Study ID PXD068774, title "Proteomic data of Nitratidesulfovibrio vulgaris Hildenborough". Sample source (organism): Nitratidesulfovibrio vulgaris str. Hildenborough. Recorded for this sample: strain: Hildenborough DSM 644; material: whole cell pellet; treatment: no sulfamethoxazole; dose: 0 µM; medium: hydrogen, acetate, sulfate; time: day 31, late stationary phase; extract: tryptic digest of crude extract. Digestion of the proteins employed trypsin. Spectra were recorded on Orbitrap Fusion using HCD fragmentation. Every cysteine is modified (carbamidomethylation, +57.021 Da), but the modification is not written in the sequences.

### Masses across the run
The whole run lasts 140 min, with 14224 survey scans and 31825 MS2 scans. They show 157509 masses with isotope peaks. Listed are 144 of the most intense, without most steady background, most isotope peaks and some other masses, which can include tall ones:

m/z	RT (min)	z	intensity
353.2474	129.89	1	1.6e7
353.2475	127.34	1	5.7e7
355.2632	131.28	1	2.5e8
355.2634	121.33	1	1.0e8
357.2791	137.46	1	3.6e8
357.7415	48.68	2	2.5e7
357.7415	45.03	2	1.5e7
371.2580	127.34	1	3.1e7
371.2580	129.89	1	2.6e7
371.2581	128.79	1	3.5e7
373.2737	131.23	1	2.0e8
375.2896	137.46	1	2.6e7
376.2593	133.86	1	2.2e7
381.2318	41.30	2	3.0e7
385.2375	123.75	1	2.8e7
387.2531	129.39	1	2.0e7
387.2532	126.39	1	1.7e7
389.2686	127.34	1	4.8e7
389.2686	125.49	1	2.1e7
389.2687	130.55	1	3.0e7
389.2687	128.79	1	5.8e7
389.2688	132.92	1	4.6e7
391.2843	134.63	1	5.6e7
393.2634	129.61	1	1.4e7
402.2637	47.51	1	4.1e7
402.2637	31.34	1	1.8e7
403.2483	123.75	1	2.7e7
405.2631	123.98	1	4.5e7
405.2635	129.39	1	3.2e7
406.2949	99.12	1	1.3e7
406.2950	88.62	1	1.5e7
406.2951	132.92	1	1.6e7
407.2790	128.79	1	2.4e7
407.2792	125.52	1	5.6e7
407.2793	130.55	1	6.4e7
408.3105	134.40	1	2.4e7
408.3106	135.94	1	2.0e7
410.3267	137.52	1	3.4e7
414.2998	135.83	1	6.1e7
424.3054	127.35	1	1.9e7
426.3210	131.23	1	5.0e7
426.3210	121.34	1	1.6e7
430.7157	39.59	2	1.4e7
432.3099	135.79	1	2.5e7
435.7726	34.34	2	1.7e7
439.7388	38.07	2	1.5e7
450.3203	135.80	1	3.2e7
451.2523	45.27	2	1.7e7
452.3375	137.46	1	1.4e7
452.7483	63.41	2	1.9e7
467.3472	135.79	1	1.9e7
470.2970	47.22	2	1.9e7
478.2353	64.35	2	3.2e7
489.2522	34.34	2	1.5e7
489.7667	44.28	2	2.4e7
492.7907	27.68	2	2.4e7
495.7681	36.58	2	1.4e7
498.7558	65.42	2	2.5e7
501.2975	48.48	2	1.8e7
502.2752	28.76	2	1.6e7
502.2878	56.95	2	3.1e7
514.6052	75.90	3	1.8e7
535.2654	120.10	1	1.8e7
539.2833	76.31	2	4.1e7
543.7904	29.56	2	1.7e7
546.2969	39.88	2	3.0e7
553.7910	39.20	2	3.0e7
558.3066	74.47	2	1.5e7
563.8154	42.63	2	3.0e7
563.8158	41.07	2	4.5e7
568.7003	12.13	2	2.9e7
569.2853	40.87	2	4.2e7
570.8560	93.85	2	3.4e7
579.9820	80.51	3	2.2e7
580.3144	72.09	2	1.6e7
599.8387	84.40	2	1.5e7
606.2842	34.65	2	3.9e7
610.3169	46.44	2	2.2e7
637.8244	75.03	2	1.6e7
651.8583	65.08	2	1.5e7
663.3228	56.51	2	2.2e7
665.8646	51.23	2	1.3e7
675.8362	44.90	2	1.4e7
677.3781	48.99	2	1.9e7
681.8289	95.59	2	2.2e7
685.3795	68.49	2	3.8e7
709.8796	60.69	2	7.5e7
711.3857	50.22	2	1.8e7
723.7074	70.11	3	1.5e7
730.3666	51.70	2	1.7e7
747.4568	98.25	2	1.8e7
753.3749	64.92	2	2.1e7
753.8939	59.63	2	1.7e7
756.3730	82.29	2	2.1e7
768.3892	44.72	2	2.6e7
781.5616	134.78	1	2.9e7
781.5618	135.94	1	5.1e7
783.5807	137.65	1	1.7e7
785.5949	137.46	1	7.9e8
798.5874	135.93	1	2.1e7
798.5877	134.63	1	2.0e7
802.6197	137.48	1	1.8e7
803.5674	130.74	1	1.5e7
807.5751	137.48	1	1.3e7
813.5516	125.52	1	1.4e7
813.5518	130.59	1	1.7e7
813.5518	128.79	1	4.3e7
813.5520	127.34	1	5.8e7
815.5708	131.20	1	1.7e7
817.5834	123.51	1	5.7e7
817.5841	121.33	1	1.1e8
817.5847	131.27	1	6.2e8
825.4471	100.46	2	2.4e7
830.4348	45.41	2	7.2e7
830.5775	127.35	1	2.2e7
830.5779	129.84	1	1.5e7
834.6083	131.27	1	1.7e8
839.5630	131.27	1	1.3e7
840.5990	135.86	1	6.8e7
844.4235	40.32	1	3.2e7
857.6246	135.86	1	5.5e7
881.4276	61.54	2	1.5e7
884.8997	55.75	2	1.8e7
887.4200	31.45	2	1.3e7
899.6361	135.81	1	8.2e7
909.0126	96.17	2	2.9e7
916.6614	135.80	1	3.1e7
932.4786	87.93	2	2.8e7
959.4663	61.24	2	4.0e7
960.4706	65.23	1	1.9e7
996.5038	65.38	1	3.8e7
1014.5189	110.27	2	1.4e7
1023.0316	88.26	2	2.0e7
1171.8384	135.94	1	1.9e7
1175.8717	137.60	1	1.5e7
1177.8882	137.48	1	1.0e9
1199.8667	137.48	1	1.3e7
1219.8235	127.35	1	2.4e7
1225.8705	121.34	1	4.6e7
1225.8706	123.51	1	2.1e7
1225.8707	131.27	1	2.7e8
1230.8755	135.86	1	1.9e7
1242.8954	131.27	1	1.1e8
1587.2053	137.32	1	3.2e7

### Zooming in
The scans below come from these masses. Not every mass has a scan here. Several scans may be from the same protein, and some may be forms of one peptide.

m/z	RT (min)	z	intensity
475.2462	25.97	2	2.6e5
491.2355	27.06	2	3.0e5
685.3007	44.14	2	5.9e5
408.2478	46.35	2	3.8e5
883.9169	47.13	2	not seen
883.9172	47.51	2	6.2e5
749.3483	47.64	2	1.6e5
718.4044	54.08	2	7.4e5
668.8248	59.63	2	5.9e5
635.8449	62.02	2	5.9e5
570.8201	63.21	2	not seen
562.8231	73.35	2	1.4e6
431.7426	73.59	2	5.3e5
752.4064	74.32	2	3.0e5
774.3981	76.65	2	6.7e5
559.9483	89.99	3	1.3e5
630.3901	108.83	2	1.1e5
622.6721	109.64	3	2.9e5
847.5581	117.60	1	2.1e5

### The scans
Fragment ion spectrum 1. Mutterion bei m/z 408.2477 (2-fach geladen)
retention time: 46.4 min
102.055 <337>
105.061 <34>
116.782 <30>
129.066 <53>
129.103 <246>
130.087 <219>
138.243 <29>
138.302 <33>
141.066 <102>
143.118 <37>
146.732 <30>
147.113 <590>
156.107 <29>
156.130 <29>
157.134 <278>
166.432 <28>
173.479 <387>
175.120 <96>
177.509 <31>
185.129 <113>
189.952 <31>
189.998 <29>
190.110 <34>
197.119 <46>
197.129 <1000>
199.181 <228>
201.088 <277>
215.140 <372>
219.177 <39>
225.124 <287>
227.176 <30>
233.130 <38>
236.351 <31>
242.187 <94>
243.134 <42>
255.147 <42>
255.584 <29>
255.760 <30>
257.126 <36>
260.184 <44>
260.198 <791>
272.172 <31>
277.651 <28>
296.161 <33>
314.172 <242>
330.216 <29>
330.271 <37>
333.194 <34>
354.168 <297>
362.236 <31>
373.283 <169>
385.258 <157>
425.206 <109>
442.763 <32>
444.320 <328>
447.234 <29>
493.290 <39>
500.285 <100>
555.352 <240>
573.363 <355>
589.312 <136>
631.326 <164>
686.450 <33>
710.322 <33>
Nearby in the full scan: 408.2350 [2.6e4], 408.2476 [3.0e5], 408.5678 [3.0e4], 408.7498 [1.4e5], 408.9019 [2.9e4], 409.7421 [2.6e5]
Likeliest peptide: ELEAILK (prob. 0.99)
From: Glutamate-1-semialdehyde 2,1-aminomutase (hemL, Q725I1)
Peaks accounted for: a1 at 102.055, y1-H2O at 129.103, y1-NH3 at 130.087, y1 at 147.113, internal AI-CO at 157.134, internal AI at 185.129, internal IL-CO at 199.181, internal EA at 201.088, a2 at 215.140, b2-H2O at 225.124, internal IL at 227.176, y2-H2O at 242.187, b2 at 243.134, y2 at 260.198, internal LEA-H2O at 296.161, internal LEA at 314.172, b3-H2O at 354.168, y3 at 373.283, b4-H2O at 425.206, y4 at 444.320, y5-H2O at 555.352, y5 at 573.363, y6 at 686.450

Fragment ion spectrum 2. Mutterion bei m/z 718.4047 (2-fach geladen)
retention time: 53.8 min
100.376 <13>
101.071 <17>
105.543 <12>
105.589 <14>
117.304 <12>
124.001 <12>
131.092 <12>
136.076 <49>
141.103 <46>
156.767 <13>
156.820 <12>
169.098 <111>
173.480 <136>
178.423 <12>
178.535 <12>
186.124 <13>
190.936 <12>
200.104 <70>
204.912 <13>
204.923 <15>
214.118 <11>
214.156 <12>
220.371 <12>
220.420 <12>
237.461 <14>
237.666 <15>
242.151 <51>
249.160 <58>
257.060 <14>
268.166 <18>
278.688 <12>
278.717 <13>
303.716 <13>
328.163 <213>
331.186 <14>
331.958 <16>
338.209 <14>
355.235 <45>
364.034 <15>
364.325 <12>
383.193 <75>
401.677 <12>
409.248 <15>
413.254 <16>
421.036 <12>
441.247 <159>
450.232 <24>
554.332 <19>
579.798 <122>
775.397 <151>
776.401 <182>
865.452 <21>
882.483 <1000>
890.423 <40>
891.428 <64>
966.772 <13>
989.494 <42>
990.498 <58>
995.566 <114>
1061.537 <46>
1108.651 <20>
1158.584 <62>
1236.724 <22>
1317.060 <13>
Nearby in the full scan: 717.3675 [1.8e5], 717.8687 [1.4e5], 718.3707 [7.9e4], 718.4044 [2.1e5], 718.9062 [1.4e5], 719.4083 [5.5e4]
Likeliest peptide: AQQLIPGGVNSPVR (prob. 0.90)
From: Glutamate-1-semialdehyde 2,1-aminomutase (hemL, Q725I1)
Peaks accounted for: immonium Q at 101.071, internal VN-CO at 186.124, b2 at 200.104, internal VN at 214.118, internal QL-CO at 214.156, internal QL at 242.151, internal IPG at 268.166, b3 at 328.163, internal QLI at 355.235, a4 at 413.254, b4 at 441.247, b5 at 554.332, y9-NH3 at 865.452, y9 at 882.483, y10 at 995.566, y11 at 1108.651

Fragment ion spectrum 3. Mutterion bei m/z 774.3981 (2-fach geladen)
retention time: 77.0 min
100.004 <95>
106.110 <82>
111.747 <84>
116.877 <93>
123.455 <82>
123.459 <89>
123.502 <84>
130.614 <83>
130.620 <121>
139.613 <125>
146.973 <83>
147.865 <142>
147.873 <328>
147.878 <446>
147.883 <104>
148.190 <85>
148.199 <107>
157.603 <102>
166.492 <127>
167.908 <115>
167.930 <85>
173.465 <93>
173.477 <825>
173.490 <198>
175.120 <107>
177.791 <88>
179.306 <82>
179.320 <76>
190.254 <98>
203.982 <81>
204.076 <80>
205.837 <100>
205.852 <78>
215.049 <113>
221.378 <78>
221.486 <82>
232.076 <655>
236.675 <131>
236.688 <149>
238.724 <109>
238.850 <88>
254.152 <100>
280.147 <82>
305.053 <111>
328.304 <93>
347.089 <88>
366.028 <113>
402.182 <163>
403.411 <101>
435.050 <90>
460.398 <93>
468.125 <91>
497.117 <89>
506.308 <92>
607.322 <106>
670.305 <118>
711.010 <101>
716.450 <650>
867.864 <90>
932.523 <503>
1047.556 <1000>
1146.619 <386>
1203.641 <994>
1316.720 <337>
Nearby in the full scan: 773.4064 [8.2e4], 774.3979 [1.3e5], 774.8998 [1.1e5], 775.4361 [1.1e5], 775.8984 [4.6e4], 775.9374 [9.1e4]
Likeliest peptide: ACLGVDSEPLFIAR (prob. 0.99)
From: Glutamate-1-semialdehyde 2,1-aminomutase (hemL, Q725I1)
Peaks accounted for: y1 at 175.120, b2 at 232.076, b4 at 402.182, y4 at 506.308, y6 at 716.450, y8 at 932.523, y9 at 1047.556, y10 at 1146.619, y11 at 1203.641, y12 at 1316.720

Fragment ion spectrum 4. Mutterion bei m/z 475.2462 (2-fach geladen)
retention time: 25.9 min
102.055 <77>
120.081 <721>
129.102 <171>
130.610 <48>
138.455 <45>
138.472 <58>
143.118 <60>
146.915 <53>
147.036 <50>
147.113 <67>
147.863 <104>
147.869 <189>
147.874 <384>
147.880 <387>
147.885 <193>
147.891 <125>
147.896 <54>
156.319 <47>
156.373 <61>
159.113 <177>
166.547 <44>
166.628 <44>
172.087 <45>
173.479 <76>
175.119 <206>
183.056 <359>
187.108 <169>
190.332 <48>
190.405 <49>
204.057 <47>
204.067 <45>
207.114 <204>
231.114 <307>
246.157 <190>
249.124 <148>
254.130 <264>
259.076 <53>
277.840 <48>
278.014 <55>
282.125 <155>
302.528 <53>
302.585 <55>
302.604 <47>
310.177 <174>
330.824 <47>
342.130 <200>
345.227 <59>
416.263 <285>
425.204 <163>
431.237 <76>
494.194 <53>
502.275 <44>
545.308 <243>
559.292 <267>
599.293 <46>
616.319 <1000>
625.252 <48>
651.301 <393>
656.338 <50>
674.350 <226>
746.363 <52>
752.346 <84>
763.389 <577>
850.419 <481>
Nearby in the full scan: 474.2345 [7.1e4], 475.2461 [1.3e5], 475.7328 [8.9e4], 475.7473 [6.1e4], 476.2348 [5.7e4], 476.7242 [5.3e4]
Likeliest peptide: VSFGGAQQR (prob. 0.99)
From: Glutamate-1-semialdehyde 2,1-aminomutase (hemL, Q725I1)
Peaks accounted for: immonium F at 120.081, a2 at 159.113, y1 at 175.119, b2 at 187.108, y3 at 431.237, y4 at 502.275, y5 at 559.292, y6-NH3 at 599.293, y6 at 616.319, y7-NH3 at 746.363, y7 at 763.389, y8 at 850.419
Probable second peptide in the scan: EFEEAVAR/2 at m/z 475.73, with y2 at 246.157, y3 at 345.227, y4 at 416.263, y5 at 545.308, y6 at 674.350

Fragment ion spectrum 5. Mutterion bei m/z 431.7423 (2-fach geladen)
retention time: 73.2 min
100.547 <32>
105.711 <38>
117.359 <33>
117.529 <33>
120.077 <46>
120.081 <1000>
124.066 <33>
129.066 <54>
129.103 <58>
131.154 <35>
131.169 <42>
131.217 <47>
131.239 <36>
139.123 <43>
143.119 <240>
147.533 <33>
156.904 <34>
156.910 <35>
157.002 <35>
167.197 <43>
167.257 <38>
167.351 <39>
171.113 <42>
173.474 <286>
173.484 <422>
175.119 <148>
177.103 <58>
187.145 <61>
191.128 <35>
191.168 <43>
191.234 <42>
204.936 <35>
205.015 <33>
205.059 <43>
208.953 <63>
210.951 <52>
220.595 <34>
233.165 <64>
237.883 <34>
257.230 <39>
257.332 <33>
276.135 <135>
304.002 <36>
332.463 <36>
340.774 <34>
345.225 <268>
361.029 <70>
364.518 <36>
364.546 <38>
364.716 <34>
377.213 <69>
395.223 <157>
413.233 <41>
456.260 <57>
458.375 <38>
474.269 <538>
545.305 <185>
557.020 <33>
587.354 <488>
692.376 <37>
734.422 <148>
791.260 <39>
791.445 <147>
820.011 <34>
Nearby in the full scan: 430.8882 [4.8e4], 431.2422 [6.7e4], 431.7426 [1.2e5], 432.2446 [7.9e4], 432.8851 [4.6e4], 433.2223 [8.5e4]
Likeliest peptide: AGFLEGLR (prob. 0.99)
From: Glutamate-1-semialdehyde 2,1-aminomutase (hemL, Q725I1)
Peaks accounted for: immonium F at 120.081, b2 at 129.066, internal GL-CO at 143.119, internal GL at 171.113, y1 at 175.119, b3 at 276.135, y3 at 345.225, y4-H2O at 456.260, y4 at 474.269, y5 at 587.354, y6 at 734.422, y7 at 791.445

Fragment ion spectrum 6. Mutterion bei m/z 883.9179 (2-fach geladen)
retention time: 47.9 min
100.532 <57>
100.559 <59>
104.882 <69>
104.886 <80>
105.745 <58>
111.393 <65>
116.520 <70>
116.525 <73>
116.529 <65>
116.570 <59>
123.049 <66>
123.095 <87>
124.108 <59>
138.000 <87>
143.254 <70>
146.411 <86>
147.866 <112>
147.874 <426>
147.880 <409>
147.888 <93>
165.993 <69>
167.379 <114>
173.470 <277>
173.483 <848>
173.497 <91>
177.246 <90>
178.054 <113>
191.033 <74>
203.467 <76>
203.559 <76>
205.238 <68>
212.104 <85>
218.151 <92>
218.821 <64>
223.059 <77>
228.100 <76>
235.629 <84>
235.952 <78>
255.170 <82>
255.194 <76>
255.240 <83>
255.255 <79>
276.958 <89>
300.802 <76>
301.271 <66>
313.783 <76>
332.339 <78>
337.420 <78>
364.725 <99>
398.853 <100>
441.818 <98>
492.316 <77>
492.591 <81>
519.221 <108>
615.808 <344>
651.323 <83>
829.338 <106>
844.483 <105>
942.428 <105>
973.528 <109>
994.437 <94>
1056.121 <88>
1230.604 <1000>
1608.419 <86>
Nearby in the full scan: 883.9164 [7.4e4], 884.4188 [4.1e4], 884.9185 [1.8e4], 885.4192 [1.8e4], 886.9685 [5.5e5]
Likeliest peptide: GTSYGAPCEDEVVLAAK (prob. 0.90)
From: Glutamate-1-semialdehyde 2,1-aminomutase (hemL, Q725I1)
Peaks accounted for: y2 at 218.151, b3-H2O at 228.100, b6-H2O at 519.221, y11++ at 615.808, y12++ at 651.323, y8 at 844.483, y9 at 973.528, y11 at 1230.604

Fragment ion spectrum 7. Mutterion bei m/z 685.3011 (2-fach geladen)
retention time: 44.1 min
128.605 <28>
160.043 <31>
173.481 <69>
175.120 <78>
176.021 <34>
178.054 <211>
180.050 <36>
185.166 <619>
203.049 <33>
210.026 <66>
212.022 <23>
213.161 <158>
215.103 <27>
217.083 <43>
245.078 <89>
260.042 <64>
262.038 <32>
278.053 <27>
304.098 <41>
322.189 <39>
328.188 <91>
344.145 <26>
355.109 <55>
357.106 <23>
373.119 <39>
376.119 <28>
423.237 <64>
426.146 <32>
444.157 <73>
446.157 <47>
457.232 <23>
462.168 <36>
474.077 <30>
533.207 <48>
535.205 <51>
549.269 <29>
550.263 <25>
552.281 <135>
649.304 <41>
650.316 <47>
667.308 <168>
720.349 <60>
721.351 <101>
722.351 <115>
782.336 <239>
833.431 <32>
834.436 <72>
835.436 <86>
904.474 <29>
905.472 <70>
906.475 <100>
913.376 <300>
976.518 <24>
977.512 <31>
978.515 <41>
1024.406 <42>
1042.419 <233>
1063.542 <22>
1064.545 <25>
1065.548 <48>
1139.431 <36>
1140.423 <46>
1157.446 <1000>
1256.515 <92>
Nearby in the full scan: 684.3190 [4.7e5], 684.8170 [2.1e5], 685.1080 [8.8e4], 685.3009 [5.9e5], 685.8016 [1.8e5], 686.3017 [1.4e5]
Likeliest peptide: LVDEMDDETFR (prob. 0.99)
From: DNA-directed RNA polymerase subunit beta (rpoB, Q727C7)
Peaks accounted for: y1 at 175.120, a2 at 185.166, b2 at 213.161, internal VD at 215.103, internal DE-CO at 217.083, internal DE at 245.078, y2 at 322.189, b3 at 328.188, internal VDE at 344.145, internal DEM at 376.119, y3 at 423.237, b4 at 457.232, y4 at 552.281, y5 at 667.308, y6 at 782.336, y7 at 913.376, y8-H2O at 1024.406, y8 at 1042.419, y9-H2O at 1139.431, y9-NH3 at 1140.423, y9 at 1157.446, y10 at 1256.515

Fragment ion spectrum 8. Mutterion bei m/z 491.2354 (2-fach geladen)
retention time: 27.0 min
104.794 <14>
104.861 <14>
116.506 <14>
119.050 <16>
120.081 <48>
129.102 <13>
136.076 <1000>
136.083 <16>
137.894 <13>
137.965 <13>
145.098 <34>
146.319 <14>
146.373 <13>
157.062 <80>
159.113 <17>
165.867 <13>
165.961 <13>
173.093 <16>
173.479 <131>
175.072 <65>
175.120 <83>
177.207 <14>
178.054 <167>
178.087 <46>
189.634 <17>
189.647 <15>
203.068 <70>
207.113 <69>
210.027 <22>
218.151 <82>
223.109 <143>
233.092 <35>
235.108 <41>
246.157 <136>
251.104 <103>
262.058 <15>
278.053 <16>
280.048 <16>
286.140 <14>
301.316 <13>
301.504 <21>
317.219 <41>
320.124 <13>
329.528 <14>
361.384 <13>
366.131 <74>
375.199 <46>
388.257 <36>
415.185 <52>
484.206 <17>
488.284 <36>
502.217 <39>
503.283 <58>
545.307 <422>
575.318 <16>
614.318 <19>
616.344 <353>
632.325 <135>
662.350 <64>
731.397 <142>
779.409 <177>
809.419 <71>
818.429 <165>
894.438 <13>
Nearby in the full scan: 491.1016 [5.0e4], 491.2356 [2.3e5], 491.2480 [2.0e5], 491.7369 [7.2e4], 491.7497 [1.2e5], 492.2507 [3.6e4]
Likeliest peptide: SDYAGLEAR (prob. 0.99)
From: Glutamate-1-semialdehyde 2,1-aminomutase (hemL, Q725I1)
Peaks accounted for: immonium Y at 136.076, a2 at 175.072, y1 at 175.120, b2 at 203.068, internal YA-CO at 207.113, internal YA at 235.108, y2 at 246.157, b3 at 366.131, y3 at 375.199, y4 at 488.284, y5 at 545.307, y6 at 616.344, y7 at 779.409, y8 at 894.438
Probable second peptide in the scan: YSVEDAVAK/2 at m/z 491.25, with y2 at 218.151, b2 at 251.104, y3 at 317.219, y4 at 388.257, y5 at 503.283, y6 at 632.325, y7 at 731.397, y8 at 818.429

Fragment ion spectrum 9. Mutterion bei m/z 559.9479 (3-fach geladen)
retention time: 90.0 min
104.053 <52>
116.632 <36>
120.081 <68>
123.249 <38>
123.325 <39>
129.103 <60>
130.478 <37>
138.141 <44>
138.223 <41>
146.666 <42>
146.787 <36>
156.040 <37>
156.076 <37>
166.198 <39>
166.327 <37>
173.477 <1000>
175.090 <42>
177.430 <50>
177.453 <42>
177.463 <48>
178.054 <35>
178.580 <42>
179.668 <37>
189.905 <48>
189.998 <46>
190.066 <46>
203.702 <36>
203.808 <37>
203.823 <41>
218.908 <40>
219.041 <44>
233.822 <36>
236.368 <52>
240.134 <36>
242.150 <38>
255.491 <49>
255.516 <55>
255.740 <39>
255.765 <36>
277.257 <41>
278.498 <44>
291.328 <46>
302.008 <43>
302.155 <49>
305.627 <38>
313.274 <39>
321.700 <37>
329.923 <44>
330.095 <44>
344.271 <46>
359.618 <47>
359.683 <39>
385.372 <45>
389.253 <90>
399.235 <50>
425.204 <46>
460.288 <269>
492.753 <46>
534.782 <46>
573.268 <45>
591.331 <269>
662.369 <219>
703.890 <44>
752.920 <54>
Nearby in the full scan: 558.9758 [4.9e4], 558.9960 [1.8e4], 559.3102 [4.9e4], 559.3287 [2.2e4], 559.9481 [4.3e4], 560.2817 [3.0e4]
Likeliest peptide: QLAEMLDSGAAMATLR (prob. 0.90)
From: DNA-directed RNA polymerase subunit beta (rpoB, Q727C7)
Peaks accounted for: immonium M at 104.053, b2 at 242.150, y3 at 389.253, b4-NH3 at 425.204, y4 at 460.288, b5 at 573.268, y5 at 591.331, y6 at 662.369

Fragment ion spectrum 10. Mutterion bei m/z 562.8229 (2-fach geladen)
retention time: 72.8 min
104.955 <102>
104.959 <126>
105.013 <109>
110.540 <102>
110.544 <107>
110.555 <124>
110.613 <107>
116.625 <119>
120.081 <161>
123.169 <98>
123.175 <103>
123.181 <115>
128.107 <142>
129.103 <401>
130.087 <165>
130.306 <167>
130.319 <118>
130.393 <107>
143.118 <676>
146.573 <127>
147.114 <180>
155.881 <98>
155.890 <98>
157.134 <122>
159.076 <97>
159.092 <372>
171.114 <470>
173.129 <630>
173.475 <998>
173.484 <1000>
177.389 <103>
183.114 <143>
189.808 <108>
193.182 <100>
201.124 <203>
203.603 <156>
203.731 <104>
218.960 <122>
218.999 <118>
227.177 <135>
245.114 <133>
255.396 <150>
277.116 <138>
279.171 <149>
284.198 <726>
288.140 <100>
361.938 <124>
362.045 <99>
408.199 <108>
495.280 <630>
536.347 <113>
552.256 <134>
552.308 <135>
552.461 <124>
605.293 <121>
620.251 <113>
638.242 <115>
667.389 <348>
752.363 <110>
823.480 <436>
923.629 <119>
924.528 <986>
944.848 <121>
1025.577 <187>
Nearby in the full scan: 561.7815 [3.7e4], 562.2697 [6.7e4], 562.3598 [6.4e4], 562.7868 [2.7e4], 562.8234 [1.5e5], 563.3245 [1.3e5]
Likeliest peptide: VTTGVMYILK (prob. 0.99)
From: DNA-directed RNA polymerase subunit beta (rpoB, Q727C7)
Peaks accounted for: y1-H2O at 129.103, y1-NH3 at 130.087, y1 at 147.114, a2 at 173.129, b2-H2O at 183.114, b2 at 201.124, internal GVM at 288.140, internal MYI at 408.199, y4 at 536.347, y5 at 667.389, b7 at 752.363, y7 at 823.480, y8 at 924.528, y9 at 1025.577

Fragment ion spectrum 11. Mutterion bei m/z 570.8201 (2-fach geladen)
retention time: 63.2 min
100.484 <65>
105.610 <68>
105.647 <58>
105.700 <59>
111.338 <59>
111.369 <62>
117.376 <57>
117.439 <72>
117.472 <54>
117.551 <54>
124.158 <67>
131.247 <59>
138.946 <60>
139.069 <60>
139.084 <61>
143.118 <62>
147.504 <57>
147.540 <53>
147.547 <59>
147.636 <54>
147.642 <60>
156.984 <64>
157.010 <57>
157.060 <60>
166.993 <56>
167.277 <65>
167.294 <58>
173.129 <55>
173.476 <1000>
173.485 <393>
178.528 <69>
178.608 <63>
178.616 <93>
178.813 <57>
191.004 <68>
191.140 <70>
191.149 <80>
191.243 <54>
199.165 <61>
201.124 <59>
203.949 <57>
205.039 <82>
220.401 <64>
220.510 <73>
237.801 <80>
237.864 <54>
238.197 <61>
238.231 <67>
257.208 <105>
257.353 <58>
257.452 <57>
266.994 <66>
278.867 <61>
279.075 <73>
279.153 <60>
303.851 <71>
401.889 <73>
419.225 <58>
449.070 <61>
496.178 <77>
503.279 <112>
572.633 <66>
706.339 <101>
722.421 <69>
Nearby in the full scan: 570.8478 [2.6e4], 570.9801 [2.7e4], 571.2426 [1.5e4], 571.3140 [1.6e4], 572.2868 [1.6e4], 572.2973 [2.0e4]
Likeliest peptide: VTTGVM[Oxidation]YILK (prob. 0.60)
From: DNA-directed RNA polymerase subunit beta (rpoB, Q727C7), if the peptide is right
Peaks accounted for: a2 at 173.129, b2 at 201.124

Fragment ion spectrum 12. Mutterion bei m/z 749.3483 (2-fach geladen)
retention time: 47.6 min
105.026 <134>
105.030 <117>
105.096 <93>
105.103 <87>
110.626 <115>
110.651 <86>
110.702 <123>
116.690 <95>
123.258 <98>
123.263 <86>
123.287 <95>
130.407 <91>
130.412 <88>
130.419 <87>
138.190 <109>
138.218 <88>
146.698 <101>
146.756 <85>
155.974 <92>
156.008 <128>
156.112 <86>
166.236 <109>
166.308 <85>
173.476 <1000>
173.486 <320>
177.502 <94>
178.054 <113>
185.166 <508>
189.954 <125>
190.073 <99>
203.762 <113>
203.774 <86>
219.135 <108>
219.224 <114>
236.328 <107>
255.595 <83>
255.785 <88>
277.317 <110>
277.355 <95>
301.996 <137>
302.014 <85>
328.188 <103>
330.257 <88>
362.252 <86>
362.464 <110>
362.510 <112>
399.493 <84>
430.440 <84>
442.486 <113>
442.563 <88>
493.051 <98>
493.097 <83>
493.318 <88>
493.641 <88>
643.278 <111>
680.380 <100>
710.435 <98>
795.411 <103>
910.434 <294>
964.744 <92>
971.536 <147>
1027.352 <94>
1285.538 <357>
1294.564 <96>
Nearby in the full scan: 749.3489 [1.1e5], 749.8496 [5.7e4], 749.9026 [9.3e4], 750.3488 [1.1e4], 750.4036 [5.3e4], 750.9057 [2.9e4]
Against scan 7, this peptide measures about 128.09 Da heavier. The peaks in common include scan 7's b3. Shifted by that mass: scan 7's y4 to 680.380 (y5 here), y5 to 795.411 (y6 here), y6 to 910.434 (y7 here), y9 to 1285.538 (y10 here).
Likeliest peptide: LVDEMDDETFRK (prob. 0.90)
From: DNA-directed RNA polymerase subunit beta (rpoB, Q727C7)
Peaks accounted for: a2 at 185.166, b3 at 328.188, y10++ at 643.278, y5 at 680.380, y6 at 795.411, y7 at 910.434, y10 at 1285.538

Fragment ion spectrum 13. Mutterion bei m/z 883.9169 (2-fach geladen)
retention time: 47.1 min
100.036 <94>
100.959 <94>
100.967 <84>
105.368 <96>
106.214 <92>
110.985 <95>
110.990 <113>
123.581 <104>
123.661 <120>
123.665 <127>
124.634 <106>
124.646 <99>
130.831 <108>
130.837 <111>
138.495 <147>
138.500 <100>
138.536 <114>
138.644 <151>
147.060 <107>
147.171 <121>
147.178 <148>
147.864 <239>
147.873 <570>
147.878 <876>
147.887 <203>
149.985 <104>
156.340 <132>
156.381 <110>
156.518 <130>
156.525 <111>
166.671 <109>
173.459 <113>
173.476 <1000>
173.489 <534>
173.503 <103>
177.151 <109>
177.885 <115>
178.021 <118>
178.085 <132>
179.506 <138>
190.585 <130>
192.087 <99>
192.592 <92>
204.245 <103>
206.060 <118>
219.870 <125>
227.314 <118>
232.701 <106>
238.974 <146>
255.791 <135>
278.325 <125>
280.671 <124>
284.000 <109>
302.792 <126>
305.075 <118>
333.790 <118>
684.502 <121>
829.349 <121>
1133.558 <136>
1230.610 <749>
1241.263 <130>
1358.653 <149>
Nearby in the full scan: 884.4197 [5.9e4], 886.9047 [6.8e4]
Likeliest peptide: GTSYGAPCEDEVVLAAK (prob. 0.60)
From: Glutamate-1-semialdehyde 2,1-aminomutase (hemL, Q725I1), if the peptide is right
Peaks accounted for: y10 at 1133.558, y11 at 1230.610, y13 at 1358.653

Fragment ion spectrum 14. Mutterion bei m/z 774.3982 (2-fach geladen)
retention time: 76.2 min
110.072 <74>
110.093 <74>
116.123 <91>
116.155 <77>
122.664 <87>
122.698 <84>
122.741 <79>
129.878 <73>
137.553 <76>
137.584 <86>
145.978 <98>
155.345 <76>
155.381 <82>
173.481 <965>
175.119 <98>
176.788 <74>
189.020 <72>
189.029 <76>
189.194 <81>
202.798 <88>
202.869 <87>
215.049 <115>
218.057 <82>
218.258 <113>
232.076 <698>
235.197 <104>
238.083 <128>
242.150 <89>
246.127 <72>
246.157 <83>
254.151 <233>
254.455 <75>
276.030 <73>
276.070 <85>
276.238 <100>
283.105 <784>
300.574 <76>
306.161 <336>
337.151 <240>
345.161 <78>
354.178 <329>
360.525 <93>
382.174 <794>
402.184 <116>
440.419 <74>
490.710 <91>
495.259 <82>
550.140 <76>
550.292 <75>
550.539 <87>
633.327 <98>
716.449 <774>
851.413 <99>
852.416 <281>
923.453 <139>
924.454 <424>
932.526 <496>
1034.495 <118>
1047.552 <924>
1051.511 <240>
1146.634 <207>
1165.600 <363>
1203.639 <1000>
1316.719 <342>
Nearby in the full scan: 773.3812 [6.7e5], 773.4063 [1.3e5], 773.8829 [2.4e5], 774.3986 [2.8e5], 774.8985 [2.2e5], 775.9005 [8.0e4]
Same precursor as scan 3. The peaks in common include scan 3's b2, b4, y1, y6, y8, y9, y11 and y12.
Likeliest peptide: ACLGVDSEPLFIAR (prob. 0.99)
From: Glutamate-1-semialdehyde 2,1-aminomutase (hemL, Q725I1)
Peaks accounted for: y1 at 175.119, b2 at 232.076, y2 at 246.157, b3 at 345.161, b4 at 402.184, y6 at 716.449, y8 at 932.526, y9 at 1047.552, y11 at 1203.639, y12 at 1316.719

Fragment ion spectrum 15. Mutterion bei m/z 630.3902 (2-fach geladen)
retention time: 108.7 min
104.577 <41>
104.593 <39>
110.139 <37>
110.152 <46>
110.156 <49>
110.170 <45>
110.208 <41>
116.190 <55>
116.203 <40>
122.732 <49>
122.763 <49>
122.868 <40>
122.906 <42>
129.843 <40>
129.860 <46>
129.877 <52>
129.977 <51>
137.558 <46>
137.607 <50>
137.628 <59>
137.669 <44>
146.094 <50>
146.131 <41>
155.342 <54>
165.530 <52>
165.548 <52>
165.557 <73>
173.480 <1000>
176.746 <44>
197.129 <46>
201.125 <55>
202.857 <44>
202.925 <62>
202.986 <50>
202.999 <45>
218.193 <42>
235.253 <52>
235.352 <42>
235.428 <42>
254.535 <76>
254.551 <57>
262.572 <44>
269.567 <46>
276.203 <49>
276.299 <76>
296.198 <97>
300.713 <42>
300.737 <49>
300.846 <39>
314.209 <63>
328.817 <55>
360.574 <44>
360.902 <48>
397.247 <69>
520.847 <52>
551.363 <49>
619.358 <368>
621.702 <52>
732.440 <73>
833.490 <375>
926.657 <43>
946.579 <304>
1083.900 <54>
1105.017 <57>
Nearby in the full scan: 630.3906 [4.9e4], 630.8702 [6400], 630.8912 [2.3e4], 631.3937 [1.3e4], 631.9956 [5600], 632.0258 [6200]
Likeliest peptide: LSIITIPFISR (prob. 0.99)
From: Uncharacterized protein (DVU_3250, Q726B5)
Peaks accounted for: b2 at 201.125, b3-H2O at 296.198, b3 at 314.209, y5 at 619.358, y6 at 732.440, y7 at 833.490, y8 at 946.579

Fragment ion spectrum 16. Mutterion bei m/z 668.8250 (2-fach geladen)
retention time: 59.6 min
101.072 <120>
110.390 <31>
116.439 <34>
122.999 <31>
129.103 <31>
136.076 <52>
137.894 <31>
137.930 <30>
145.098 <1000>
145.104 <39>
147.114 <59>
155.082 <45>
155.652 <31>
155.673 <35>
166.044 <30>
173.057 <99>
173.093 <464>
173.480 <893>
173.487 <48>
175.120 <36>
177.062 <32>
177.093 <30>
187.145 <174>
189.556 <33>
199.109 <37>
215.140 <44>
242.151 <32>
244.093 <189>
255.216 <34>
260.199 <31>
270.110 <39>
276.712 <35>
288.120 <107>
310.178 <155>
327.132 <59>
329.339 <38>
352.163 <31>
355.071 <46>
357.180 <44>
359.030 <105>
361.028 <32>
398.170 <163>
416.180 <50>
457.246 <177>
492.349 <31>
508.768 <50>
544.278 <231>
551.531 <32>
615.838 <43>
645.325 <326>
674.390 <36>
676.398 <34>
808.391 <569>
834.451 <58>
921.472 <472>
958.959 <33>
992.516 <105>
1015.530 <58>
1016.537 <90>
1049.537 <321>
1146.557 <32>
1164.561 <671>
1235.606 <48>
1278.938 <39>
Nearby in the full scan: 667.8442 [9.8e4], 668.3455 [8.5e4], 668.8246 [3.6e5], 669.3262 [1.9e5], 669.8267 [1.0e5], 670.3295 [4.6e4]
Likeliest peptide: TADGALYTSFYK (prob. 0.99)
From: Glutamate-1-semialdehyde 2,1-aminomutase (hemL, Q725I1)
Peaks accounted for: y1-H2O at 129.103, immonium Y at 136.076, a2 at 145.098, y1 at 147.114, b2-H2O at 155.082, internal DG at 173.057, b2 at 173.093, internal GAL at 242.151, internal ADG at 244.093, b3-H2O at 270.110, b3 at 288.120, y2 at 310.178, b4-H2O at 327.132, internal DGAL at 357.180, b5-H2O at 398.170, b5 at 416.180, y3 at 457.246, y4 at 544.278, y5 at 645.325, y6 at 808.391, y7 at 921.472, y8 at 992.516, y9 at 1049.537, y10-H2O at 1146.557, y10 at 1164.561, y11 at 1235.606

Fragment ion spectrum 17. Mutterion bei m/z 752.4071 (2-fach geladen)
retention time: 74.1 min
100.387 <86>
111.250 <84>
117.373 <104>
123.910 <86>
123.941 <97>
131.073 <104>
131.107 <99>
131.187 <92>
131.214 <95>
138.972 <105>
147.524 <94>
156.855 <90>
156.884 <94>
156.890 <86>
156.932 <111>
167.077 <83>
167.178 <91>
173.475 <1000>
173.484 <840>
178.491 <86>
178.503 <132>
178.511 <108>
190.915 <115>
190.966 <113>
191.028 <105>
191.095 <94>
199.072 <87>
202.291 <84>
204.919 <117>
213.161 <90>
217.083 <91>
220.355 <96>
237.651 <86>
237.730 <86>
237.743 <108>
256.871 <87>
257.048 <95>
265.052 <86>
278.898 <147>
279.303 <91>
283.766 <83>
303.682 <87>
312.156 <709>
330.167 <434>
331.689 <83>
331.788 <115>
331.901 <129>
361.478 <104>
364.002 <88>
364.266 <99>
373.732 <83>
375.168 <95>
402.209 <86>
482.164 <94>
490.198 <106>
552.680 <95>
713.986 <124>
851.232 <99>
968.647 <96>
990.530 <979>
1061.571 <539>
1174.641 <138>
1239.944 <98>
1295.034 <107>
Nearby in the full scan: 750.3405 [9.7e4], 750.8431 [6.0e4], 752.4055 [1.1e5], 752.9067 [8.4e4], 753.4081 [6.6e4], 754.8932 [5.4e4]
Likeliest peptide: DTLLAPYNDLAAVK (prob. 0.90)
From: Glutamate-1-semialdehyde 2,1-aminomutase (hemL, Q725I1)
Peaks accounted for: b2-H2O at 199.072, b2 at 217.083, b3-H2O at 312.156, b3 at 330.167, internal PYN at 375.168, internal PYND at 490.198, y9 at 990.530, y10 at 1061.571, y11 at 1174.641

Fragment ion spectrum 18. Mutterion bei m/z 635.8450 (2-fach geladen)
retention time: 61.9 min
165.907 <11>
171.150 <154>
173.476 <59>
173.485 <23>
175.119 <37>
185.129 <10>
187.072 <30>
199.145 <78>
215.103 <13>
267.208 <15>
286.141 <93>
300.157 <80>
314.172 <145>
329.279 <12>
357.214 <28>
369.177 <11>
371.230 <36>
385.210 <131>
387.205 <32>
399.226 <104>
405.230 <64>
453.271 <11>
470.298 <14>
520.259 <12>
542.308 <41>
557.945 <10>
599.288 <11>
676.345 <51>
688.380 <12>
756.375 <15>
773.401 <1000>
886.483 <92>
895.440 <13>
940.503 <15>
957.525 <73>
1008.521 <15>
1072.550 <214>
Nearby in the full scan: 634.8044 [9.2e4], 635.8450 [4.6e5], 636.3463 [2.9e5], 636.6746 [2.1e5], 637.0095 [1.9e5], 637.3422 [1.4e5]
Likeliest peptide: VVDALPGVDMVR (prob. 0.99)
From: Glutamate-1-semialdehyde 2,1-aminomutase (hemL, Q725I1)
Peaks accounted for: a2 at 171.150, y1 at 175.119, internal AL at 185.129, internal DA at 187.072, b2 at 199.145, internal VD at 215.103, internal VDA at 286.141, internal DAL at 300.157, b3 at 314.172, a4 at 357.214, internal PGVD at 369.177, b4 at 385.210, y7++ at 387.205, internal VDAL at 399.226, y3 at 405.230, y4 at 520.259, internal PGVDMV at 599.288, y6 at 676.345, y7-NH3 at 756.375, y7 at 773.401, y8 at 886.483, y9-NH3 at 940.503, y9 at 957.525, y10 at 1072.550

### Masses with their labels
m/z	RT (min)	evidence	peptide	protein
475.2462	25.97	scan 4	VSFGGAQQR	hemL
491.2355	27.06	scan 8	SDYAGLEAR	hemL
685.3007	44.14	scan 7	LVDEMDDETFR	rpoB
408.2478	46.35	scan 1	ELEAILK	hemL
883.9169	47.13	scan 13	GTSYGAPCEDEVVLAAK (uncertain)	hemL, if the peptide is right
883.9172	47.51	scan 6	GTSYGAPCEDEVVLAAK	hemL
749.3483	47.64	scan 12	LVDEMDDETFRK	rpoB
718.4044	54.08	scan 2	AQQLIPGGVNSPVR	hemL
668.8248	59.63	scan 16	TADGALYTSFYK	hemL
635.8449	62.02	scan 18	VVDALPGVDMVR	hemL
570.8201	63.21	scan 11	VTTGVM[Oxidation]YILK (uncertain)	rpoB, if the peptide is right
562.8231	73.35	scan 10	VTTGVMYILK	rpoB
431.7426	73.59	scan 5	AGFLEGLR	hemL
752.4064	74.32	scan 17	DTLLAPYNDLAAVK	hemL
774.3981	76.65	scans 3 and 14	ACLGVDSEPLFIAR	hemL
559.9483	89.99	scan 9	QLAEMLDSGAAMATLR	rpoB
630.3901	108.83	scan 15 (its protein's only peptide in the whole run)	LSIITIPFISR	Uncharacterized protein (Q726B5) (rests on one peptide)
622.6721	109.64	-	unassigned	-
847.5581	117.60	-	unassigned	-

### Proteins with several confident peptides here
- Scans 1, 2, 3, 4, 5, 6, 8, 14, 16, 17 and 18: 10 peptides of Glutamate-1-semialdehyde 2,1-aminomutase (hemL, Q725I1). These scans cover residues 12-39, 83-111, 176-189, 218-225, 246-254, 319-327, 334-340 and 372-383 of its 423 residues. Scan 13 may belong here too.
- Scans 7, 9, 10 and 12: 4 peptides of DNA-directed RNA polymerase subunit beta (rpoB, Q727C7). These scans cover residues 1145-1160, 1175-1186 and 1240-1249 of its 1372 residues. Scan 11 may belong here too.